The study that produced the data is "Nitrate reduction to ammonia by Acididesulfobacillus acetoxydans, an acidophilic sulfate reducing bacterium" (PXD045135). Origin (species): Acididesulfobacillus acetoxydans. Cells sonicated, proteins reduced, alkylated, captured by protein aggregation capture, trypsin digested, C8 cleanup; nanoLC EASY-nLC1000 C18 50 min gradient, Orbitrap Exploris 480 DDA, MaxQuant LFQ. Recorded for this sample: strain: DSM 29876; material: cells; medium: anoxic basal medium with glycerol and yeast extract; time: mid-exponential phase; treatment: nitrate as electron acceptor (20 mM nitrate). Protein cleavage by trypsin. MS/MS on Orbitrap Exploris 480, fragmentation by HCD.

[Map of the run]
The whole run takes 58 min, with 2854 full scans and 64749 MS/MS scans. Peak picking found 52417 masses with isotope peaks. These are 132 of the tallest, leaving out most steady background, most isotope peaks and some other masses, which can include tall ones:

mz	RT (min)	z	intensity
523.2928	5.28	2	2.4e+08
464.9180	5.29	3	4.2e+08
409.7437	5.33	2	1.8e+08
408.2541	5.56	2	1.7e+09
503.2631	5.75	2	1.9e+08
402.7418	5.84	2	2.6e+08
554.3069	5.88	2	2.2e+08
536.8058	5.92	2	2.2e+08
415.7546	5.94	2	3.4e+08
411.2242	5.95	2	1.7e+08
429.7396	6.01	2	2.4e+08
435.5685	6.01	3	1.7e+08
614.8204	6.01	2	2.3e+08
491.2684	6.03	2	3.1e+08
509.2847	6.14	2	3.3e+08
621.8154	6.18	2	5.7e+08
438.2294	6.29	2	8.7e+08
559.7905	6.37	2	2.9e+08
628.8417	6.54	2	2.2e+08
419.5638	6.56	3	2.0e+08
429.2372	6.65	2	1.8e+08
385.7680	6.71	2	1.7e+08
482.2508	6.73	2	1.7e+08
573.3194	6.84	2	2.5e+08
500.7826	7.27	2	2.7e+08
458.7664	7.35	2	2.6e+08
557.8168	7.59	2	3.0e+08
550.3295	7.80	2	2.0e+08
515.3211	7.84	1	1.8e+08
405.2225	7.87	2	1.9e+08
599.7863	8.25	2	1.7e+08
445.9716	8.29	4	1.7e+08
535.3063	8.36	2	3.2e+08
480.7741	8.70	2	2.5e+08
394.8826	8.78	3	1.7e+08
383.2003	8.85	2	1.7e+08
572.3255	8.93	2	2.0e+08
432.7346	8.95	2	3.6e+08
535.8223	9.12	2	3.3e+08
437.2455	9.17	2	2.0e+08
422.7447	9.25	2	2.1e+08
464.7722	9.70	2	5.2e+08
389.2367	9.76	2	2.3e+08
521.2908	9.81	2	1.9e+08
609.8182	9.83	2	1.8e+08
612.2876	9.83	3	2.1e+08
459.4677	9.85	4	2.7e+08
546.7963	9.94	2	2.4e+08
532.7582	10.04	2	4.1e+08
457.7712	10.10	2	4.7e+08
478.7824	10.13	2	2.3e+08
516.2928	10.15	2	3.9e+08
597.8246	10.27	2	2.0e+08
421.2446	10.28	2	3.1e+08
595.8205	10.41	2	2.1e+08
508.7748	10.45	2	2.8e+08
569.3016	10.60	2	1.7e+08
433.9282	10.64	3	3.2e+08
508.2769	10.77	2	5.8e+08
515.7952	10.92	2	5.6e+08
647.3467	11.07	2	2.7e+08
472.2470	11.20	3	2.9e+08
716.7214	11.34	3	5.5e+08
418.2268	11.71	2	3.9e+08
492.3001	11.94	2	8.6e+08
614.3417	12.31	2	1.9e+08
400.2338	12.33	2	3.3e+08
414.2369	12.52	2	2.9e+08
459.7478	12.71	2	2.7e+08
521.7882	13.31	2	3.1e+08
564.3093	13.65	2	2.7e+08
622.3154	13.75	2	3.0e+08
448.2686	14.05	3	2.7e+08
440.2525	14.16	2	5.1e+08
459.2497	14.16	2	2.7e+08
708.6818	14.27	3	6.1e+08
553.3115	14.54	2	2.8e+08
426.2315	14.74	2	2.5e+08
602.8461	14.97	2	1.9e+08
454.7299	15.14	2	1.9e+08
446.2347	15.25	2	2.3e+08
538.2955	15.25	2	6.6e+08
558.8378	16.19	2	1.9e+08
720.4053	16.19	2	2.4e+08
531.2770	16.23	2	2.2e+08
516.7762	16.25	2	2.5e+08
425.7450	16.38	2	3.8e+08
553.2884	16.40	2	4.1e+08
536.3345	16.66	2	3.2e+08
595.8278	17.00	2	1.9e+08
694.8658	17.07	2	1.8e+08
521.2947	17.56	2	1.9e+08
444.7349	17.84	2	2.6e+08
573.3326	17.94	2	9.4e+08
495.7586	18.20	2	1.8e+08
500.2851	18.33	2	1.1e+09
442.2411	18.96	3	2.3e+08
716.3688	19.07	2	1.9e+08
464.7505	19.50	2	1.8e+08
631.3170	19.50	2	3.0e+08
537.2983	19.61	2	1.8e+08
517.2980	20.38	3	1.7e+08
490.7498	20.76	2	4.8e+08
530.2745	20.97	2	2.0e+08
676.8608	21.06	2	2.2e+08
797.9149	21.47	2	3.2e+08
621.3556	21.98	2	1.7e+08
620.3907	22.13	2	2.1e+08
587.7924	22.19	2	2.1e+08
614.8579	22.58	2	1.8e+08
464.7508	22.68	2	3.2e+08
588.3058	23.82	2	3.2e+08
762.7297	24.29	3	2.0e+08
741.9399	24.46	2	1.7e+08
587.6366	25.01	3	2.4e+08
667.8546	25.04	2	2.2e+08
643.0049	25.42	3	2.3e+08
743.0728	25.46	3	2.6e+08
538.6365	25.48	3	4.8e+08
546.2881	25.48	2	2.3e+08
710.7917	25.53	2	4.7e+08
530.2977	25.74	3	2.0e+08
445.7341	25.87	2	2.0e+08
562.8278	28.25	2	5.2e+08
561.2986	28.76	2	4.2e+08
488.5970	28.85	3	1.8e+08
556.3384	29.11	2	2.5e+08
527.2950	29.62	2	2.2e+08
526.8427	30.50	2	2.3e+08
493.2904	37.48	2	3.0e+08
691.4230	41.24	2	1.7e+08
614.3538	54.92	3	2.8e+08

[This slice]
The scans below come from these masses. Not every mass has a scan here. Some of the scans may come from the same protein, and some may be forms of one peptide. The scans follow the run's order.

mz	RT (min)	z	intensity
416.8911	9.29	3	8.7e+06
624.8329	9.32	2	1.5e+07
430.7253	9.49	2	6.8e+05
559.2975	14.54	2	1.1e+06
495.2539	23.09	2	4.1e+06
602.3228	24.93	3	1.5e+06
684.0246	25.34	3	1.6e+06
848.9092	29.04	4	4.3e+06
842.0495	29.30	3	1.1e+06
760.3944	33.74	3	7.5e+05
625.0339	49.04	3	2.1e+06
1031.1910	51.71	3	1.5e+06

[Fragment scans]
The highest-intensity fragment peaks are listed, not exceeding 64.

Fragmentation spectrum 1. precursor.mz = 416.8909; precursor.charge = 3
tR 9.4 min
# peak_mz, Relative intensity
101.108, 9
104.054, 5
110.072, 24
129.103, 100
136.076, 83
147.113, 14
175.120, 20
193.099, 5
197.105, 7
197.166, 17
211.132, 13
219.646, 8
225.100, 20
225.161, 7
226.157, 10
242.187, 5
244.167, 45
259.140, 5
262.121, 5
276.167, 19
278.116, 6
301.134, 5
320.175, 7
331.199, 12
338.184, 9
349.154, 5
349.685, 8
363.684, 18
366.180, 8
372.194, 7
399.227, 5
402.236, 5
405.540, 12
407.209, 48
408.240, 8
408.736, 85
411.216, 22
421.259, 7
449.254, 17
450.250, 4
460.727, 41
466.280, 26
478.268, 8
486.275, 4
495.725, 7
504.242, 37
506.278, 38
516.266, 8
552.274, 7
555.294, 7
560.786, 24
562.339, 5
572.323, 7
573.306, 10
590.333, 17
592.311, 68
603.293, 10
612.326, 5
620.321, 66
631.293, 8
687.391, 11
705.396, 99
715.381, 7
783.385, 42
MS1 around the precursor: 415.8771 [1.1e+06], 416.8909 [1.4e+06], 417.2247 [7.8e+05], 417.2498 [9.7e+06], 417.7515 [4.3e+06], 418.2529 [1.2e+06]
Peak annotations: 175.120 y1+ +R, 276.167 y2+ +T, 407.209 y3+ +M, 506.278 y4+ +V, 620.321 y5+ +N, 783.385 y6+ +Y, 460.727 y7++ +H, 504.242 y8++ +S, 560.786 y9++ +L, 242.187 b2+ +KL, 466.280 b4+ +SH, 372.194 b6++ +YN, 259.140 y2-NH3+, 603.293 y5-NH3+, 495.725 y8-NH3++, 552.274 y9-NH3++, 225.161 b2-NH3+, 449.254 b4-NH3+, 363.684 b6-NH3++, 101.108 a1+, 411.216 p-NH3+++, 197.105 internal SH-CO, 225.100 internal SH, 278.116 internal YN, 320.175 internal LSH-H2O, 338.184 internal LSH, 104.054 Imm-M, 110.072 Imm-H, 136.076 Imm-Y
Best candidate: KLSHYNVMTR
Certainty: secure, 99%
Other possibilities: none
From: Formate dehydrogenase (DEACI_0613, A0A8S0WMR2)
Likely interfering peptide: KLNFSPK (2+, m/z 417.25): 147.113 y1+, 244.167 y2+, 331.199 y3+, 478.268 y4+, 590.333 b5+, 592.311 y5+, 705.396 y6+

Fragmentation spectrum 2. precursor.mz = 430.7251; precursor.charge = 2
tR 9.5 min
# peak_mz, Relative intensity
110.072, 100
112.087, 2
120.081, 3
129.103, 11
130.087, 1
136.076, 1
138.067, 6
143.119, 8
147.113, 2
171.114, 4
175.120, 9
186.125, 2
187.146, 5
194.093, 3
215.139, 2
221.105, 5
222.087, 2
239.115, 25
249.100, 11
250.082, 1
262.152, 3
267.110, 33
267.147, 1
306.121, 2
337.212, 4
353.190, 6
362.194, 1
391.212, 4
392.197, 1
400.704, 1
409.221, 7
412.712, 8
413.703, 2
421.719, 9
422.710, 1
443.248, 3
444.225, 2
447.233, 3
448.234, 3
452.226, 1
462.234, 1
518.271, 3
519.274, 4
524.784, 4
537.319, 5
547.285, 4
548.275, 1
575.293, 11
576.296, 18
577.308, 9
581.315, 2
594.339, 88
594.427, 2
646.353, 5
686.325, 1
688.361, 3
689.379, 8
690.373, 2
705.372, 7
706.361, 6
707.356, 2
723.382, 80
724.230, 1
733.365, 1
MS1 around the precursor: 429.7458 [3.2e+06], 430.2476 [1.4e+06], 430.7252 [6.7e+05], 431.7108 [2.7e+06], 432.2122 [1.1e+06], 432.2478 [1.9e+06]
Peak annotations: 175.120 y1+ +R, 262.152 y2+ +S, 409.221 y3+ +F, 537.319 y4+ +K, 594.339 y5+ +G, 723.382 y6+ +E, 362.194 y6++, 267.110 b2+ +HE, 452.226 b4+ +GK, 686.325 b6+ +FS, 391.212 y3-H2O+, 392.197 y3-NH3+, 577.308 y5-NH3+, 705.372 y6-H2O+, 706.361 y6-NH3+, 353.190 y6-H2O++, 249.100 b2-H2O+, 306.121 b3-H2O+, 239.115 a2+, 421.719 p-H2O++, 186.125 internal GK, 462.234 internal EGKF, 110.072 Imm-H, 112.087 Imm-R-NH3, 120.081 Imm-F
Best candidate: HEGKFSR
Certainty: secure, 99%
Other possibilities: none
From: Formate dehydrogenase (DEACI_0613, A0A8S0WMR2)

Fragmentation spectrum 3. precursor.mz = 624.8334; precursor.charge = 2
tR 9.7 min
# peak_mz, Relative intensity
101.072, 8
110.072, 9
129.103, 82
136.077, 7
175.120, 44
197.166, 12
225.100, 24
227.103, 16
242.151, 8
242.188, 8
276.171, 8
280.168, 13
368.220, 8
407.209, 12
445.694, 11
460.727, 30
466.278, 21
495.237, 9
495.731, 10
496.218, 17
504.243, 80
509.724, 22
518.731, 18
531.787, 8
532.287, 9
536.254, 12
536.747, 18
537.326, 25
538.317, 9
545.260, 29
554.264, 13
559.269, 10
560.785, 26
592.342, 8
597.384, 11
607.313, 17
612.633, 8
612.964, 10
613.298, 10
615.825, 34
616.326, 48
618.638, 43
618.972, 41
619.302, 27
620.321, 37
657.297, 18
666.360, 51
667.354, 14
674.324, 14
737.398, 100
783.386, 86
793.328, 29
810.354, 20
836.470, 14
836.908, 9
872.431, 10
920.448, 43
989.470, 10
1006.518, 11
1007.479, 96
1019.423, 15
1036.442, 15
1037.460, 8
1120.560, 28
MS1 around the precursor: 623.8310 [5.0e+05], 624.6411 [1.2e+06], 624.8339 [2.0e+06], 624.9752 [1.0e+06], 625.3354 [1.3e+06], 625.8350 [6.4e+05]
Same neutral mass as scan 1, in a different charge state and at about the same time. Shared peaks include that scan's y1+, y2+, y3+, y5+, y6+, y7++, y8++ and y9++.
Peak annotations: 175.120 y1+ +R, 276.171 y2+ +T, 407.209 y3+ +M, 620.321 y5+ +NV, 783.386 y6+ +Y, 920.448 y7+ +H, 460.727 y7++, 1007.479 y8+ +S, 504.243 y8++, 1120.560 y9+ +L, 560.785 y9++, 242.188 b2+ +KL, 466.278 b4+ +SH, 989.470 y8-H2O+, 495.237 y8-H2O++, 495.731 y8-NH3++, 615.825 p-H2O++, 616.326 p-NH3++, 225.100 internal SH, 110.072 Imm-H, 136.077 Imm-Y
Best candidate: KLSHYNVMTR
Certainty: secure, 99%
Other possibilities: none
From: Formate dehydrogenase (DEACI_0613, A0A8S0WMR2)

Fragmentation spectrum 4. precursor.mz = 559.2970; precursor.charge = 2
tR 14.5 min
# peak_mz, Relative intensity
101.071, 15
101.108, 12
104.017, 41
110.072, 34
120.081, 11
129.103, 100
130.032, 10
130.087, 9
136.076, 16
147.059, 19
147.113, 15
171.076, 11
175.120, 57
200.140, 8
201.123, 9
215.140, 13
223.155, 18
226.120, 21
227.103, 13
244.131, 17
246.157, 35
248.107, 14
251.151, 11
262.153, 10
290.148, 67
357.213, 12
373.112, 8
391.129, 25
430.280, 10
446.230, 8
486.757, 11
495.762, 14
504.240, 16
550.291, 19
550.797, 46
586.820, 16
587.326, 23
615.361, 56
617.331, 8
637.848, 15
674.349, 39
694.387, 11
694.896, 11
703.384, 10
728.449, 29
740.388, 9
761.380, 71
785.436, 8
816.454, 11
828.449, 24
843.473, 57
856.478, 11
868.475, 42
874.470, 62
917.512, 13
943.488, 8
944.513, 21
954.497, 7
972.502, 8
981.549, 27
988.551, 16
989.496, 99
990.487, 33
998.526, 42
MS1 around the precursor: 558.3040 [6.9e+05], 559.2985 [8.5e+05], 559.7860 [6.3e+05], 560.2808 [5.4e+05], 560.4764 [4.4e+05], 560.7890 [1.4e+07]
Peak annotations: 175.120 y1+ +R, 290.148 y2+ +D, 504.240 y4+ +VD, 617.331 y5+ +L, 674.349 y6+ +G, 761.380 y7+ +S, 874.470 y8+ +L, 989.496 y9+ +D, 244.131 b2+ +KD, 357.213 b3+ +L, 828.449 b8+, 943.488 b9+ +D, 226.120 b2-H2O+, 227.103 b2-NH3+, 101.108 a1+, 550.291 p-H2O++
Best candidate: KDLSGLVDDR
Certainty: secure, 99%
Other possibilities: none
From: Dinitrogenase iron-molybdenum cofactor (DEACI_1025, A0A8S0WET8)

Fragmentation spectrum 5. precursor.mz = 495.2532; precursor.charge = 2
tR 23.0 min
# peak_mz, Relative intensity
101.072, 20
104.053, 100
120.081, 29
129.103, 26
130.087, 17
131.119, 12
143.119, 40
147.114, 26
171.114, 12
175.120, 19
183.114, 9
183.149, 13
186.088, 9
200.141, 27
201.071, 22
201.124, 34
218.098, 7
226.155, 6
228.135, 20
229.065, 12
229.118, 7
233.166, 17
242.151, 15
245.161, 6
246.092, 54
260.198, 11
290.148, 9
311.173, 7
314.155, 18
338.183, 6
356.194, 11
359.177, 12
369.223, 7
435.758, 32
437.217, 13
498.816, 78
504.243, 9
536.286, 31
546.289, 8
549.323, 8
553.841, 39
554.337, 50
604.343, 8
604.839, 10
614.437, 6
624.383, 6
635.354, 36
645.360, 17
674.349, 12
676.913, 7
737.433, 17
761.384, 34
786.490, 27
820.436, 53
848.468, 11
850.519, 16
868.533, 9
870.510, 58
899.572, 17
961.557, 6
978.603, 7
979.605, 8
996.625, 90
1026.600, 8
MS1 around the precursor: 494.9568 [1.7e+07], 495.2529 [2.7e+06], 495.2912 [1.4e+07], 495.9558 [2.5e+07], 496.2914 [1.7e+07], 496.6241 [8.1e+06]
Relative to scan 4, the neutral mass is about 128.09 Da lighter. Recurring here: scan 4's y1+, y2+, y4+, y6+ and y7+.
Peak annotations: 175.120 y1+ +R, 290.148 y2+ +D, 504.243 y4+ +VD, 674.349 y6+ +GL, 761.384 y7+ +S, 229.118 b2+ +DL, 201.124 a2+
Best candidate: DLSGLVDDR
Certainty: probable, 90%
Other possibilities: none
From: Dinitrogenase iron-molybdenum cofactor (DEACI_1025, A0A8S0WET8)
Likely interfering peptide: MNIQPLGDRVVIK (3+, m/z 494.96): 147.114 y1+, 246.092 b2+, 260.198 y2+, 359.177 b3+, 614.437 y5+, 786.490 y7+, 899.572 y8+, 996.625 y9+

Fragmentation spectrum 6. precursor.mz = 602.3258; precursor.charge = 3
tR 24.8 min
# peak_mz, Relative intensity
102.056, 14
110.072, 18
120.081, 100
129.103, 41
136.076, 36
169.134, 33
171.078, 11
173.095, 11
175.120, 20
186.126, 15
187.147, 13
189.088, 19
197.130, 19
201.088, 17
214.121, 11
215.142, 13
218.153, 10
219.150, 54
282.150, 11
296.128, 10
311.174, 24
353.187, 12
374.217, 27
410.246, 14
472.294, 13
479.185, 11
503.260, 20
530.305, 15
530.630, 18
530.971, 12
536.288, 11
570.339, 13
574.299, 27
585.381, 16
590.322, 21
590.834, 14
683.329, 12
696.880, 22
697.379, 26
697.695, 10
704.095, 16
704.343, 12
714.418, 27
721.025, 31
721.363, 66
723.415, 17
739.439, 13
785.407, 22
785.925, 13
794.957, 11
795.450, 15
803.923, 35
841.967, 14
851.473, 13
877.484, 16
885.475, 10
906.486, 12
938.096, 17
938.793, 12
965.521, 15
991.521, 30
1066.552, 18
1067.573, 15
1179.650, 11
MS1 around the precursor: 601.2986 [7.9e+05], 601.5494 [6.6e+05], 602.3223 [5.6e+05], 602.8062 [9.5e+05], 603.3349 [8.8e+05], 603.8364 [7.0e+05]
Peak annotations: 218.153 y2+ +AK, 723.415 y6+, 851.473 y8+ +GA, 965.521 y9+ +N, 1066.552 y10+ +T, 1179.650 y11+ +L, 590.322 y11++, 696.880 y13++ +NV, 794.957 y15++ +PV, 530.305 y15+++, 129.103 y1-H2O+, 785.925 y15-H2O++, 296.128 b3-H2O+, 785.407 b15-H2O++, 102.056 a1+, 189.088 a2+, 136.076 Imm-Y, 697.379 y13++ iso1
Best candidate: ESPVNVLTNGAYDKVAK
Certainty: probable, 90%
Other possibilities: none
From: Formate dehydrogenase (DEACI_0613, A0A8S0WMR2)

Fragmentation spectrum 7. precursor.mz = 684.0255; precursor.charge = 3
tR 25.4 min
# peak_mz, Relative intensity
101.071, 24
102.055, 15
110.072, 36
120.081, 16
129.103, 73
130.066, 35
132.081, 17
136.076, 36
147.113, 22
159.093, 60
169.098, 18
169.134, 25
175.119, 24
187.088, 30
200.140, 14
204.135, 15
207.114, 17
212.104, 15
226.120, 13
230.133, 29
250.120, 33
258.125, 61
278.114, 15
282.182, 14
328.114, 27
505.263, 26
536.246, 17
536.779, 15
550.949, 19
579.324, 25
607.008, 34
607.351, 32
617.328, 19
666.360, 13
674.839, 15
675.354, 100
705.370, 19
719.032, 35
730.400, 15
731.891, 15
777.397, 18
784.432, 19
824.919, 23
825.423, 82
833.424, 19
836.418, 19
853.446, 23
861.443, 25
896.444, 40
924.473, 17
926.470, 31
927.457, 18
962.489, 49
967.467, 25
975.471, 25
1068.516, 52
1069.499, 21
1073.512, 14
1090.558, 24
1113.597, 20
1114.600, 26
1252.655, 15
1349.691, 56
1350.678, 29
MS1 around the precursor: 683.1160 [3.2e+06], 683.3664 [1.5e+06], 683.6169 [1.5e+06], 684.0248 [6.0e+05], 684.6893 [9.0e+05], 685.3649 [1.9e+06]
Peak annotations: 175.119 y1+ +R, 896.444 y9+, 967.467 y10+ +A, 1068.516 y11+ +T, 1252.655 y13+ +AI, 1349.691 y14+ +P, 675.354 y14++, 731.891 y15++ +L, 861.443 y18++ +TGT, 258.125 b2+ +AW, 836.418 b18-H2O++, 230.133 a2+, 282.182 internal LPA, 101.071 Imm-Q, 102.055 Imm-E, 110.072 Imm-H, 159.093 Imm-W
Best candidate: AWATGTLPAITAAGQAHAGER
Certainty: probable, 90%
Other possibilities: none
From: Dinitrogenase iron-molybdenum cofactor (DEACI_1025, A0A8S0WET8)

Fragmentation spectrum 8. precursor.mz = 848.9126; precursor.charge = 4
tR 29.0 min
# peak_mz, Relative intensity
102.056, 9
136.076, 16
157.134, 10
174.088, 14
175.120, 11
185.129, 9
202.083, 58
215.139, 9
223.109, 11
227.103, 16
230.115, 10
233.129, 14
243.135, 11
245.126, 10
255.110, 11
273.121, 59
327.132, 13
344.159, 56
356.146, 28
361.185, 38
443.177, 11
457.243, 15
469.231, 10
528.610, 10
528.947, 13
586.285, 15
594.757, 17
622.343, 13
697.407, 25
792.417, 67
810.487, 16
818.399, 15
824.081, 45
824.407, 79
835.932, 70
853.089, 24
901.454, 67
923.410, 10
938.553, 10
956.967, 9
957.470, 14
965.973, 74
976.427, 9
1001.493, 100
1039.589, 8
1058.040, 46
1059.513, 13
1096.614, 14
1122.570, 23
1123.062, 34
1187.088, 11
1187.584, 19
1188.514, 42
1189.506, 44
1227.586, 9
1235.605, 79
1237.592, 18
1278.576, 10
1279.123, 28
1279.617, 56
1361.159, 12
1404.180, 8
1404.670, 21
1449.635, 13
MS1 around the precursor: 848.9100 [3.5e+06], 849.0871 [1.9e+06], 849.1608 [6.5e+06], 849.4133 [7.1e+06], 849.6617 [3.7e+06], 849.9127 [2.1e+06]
Peak annotations: 175.120 y1+ +R, 361.185 y3+ +GE, 622.343 y11++, 792.417 y14++ +PQD, 528.610 y14+++, 835.932 y15++ +S, 901.454 y16++ +M, 965.973 y17++ +E, 1001.493 y18++ +A, 1058.040 y19++ +L, 1187.088 y21++ +EE, 1235.605 y22++ +P, 824.081 y22+++, 1279.123 y23++ +S, 853.089 y23+++, 1404.180 y25++ +SY, 202.083 b2+ +NS, 273.121 b3+ +A, 344.159 b4+ +A, 457.243 b5+ +L, 586.285 b6+ +E, 923.410 b9+ +SYS, 956.967 y17-H2O++, 957.470 y17-NH3++, 255.110 b3-H2O+, 327.132 b4-NH3+, 174.088 a2+, 245.126 a3+, 157.134 internal AL-CO, 185.129 internal AL, 215.139 internal LE-CO, 227.103 internal PE, 230.115 internal SAA, 243.135 internal LE, 356.146 internal PEE, 443.177 internal SPEE, 469.231 internal PEEL, 102.056 Imm-E, 136.076 Imm-Y, 528.947 y14+++ iso1, 1187.584 y21++ iso1, 1279.617 y23++ iso1, 1404.670 y25++ iso1
Best candidate: NSAALESYSPEELAEMSPQDAERLGIKDGER
Certainty: secure, 99%
Other possibilities: none
From: Formate dehydrogenase (DEACI_0613, A0A8S0WMR2)
Likely interfering peptide: RLDQALLQTGPYPDSYYQEMR (3+, m/z 848.75): 697.407 b6+, 810.487 b7+, 938.553 b8+, 976.427 y7+, 1039.589 b9+, 1096.614 b10+, 1188.514 y9+

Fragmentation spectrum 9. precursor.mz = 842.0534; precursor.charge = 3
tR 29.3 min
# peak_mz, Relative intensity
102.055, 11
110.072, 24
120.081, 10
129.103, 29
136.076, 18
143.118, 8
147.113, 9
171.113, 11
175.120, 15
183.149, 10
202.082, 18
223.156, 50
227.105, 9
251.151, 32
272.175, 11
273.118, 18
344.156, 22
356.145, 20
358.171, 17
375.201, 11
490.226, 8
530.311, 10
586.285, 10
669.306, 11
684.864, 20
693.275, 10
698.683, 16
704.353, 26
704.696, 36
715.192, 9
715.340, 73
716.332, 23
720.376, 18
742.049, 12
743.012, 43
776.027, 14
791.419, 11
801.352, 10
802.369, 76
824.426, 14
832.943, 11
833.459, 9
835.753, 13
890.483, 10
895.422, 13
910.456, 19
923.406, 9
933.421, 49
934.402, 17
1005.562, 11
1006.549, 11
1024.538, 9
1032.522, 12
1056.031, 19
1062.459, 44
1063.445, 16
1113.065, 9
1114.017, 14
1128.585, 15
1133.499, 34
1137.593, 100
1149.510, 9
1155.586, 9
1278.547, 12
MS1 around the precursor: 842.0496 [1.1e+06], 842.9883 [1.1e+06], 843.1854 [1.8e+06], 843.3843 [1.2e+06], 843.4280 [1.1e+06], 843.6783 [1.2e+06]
Against scan 8, the neutral mass is about 868.48 Da lighter. The peaks in common include that scan's b2+, b3+, b4+, b6+, b9+ and y1+. Moved by the same mass, divided by the ion's charge: scan 8's y14++ to 358.171 (y6++ here), y22++ to 801.352 (y14++ here).
Peak annotations: 175.120 y1+ +R, 375.201 y3+ +AE, 490.226 y4+ +D, 715.340 y6+ +PQ, 358.171 y6++, 802.369 y7+ +S, 933.421 y8+ +M, 1062.459 y9+ +E, 1133.499 y10+ +A, 801.352 y14++, 202.082 b2+ +NS, 273.118 b3+ +A, 344.156 b4+ +A, 586.285 b6+ +LE, 923.406 b9+ +SYS, 1149.510 b11+ +PE, 1278.547 b12+ +E, 895.422 a9+, 356.145 internal PEE, 669.306 internal PEELAE, 102.055 Imm-E, 136.076 Imm-Y
Best candidate: NSAALESYSPEELAEMSPQDAER
Certainty: secure, 99%
Other possibilities: none
From: Formate dehydrogenase (DEACI_0613, A0A8S0WMR2)

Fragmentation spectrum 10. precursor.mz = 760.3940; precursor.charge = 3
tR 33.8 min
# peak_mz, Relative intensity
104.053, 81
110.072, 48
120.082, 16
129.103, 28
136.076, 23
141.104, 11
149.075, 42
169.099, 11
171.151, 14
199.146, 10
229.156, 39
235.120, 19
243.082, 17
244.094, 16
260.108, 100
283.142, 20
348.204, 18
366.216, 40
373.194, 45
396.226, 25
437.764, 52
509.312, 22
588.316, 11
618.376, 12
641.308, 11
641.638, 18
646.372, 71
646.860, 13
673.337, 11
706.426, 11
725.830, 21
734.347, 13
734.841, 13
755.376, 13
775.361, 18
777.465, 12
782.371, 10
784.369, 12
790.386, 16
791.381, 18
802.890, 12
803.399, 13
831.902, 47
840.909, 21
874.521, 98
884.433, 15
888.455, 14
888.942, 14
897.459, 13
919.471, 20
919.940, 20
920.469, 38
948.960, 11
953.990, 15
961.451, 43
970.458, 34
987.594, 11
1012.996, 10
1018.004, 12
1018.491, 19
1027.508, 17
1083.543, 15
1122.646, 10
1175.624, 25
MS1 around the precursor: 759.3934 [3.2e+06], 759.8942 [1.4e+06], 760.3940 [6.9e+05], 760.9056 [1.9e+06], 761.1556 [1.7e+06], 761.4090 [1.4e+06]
Peak annotations: 1175.624 y11+, 588.316 y11++, 199.146 b2+ +VV, 888.942 y18-H2O++, 171.151 a2+, 104.053 Imm-M, 120.082 Imm-F
Best candidate: VVQASGVSAFSAPGSMTVLESVR
Certainty: uncertain, 60%
Other possibilities: none of these (uncertain, 40%)
From: Dinitrogenase iron-molybdenum cofactor (DEACI_1025, A0A8S0WET8), if the peptide is right

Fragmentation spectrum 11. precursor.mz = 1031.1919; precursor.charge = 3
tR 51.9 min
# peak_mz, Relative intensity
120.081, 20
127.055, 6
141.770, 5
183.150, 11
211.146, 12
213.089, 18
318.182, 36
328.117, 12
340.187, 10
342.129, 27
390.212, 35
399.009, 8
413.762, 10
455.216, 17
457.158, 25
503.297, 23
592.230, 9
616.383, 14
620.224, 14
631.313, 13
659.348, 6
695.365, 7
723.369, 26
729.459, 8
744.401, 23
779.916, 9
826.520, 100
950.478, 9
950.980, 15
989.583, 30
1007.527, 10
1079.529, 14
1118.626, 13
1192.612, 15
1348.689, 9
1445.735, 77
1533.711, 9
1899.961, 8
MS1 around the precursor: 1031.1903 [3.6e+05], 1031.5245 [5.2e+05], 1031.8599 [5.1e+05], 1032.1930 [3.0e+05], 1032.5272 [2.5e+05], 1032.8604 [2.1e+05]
Peak annotations: 390.212 y4+, 503.297 y5+ +L, 616.383 y6+ +L, 729.459 y7+ +L, 826.520 y8+ +P, 413.762 y8++, 989.583 y9+ +Y, 1118.626 y10+ +E, 1348.689 y12+ +DD, 1445.735 y13+ +P, 723.369 y13++, 779.916 y14++ +L, 1899.961 y17+ +PDE, 950.478 y17++, 318.182 b3+ +GLF, 1079.529 b9+, 1192.612 b10+ +L, 183.150 internal PI-CO, 211.146 internal PI, 213.089 internal PD, 328.117 internal PDD, 340.187 internal PIE, 342.129 internal PDE, 455.216 internal LPDE, 457.158 internal PDDE, 620.224 internal PDDEY, 631.313 internal PIEYQ, 744.401 internal PIEYQL, 120.081 Imm-F, 950.980 y17++ iso1
Best candidate: GLFMPIEYQLPDELPDDEYPLLLGTGR
Certainty: secure, 99%
Other possibilities: none
From: Formate dehydrogenase (DEACI_0613, A0A8S0WMR2)

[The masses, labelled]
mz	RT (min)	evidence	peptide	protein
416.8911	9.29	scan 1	KLSHYNVMTR	Formate dehydrogenase (A0A8S0WMR2)
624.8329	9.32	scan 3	KLSHYNVMTR	Formate dehydrogenase (A0A8S0WMR2)
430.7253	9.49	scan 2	HEGKFSR	Formate dehydrogenase (A0A8S0WMR2)
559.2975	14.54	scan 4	KDLSGLVDDR	Dinitrogenase iron-molybdenum cofactor (A0A8S0WET8)
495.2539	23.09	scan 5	DLSGLVDDR	Dinitrogenase iron-molybdenum cofactor (A0A8S0WET8)
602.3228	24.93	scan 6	ESPVNVLTNGAYDKVAK	Formate dehydrogenase (A0A8S0WMR2)
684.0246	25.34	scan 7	AWATGTLPAITAAGQAHAGER	Dinitrogenase iron-molybdenum cofactor (A0A8S0WET8)
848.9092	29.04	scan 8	NSAALESYSPEELAEMSPQDAERLGIKDGER	Formate dehydrogenase (A0A8S0WMR2)
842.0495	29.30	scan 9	NSAALESYSPEELAEMSPQDAER	Formate dehydrogenase (A0A8S0WMR2)
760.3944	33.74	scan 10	VVQASGVSAFSAPGSMTVLESVR (uncertain)	Dinitrogenase iron-molybdenum cofactor (A0A8S0WET8), if the peptide is right
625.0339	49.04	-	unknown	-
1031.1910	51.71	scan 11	GLFMPIEYQLPDELPDDEYPLLLGTGR	Formate dehydrogenase (A0A8S0WMR2)

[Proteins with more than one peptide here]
- Scans 1, 2, 3, 6, 8, 9 and 11: 6 peptides of Formate dehydrogenase (DEACI_0613, A0A8S0WMR2). These scans cover residues 396-402, 405-472 and 505-521 of its 535 residues.
- Scans 4, 5 and 7: 3 peptides of Dinitrogenase iron-molybdenum cofactor (DEACI_1025, A0A8S0WET8). These scans cover residues 8-17 and 101-121 of its 121 residues. Scan 10 may belong here too.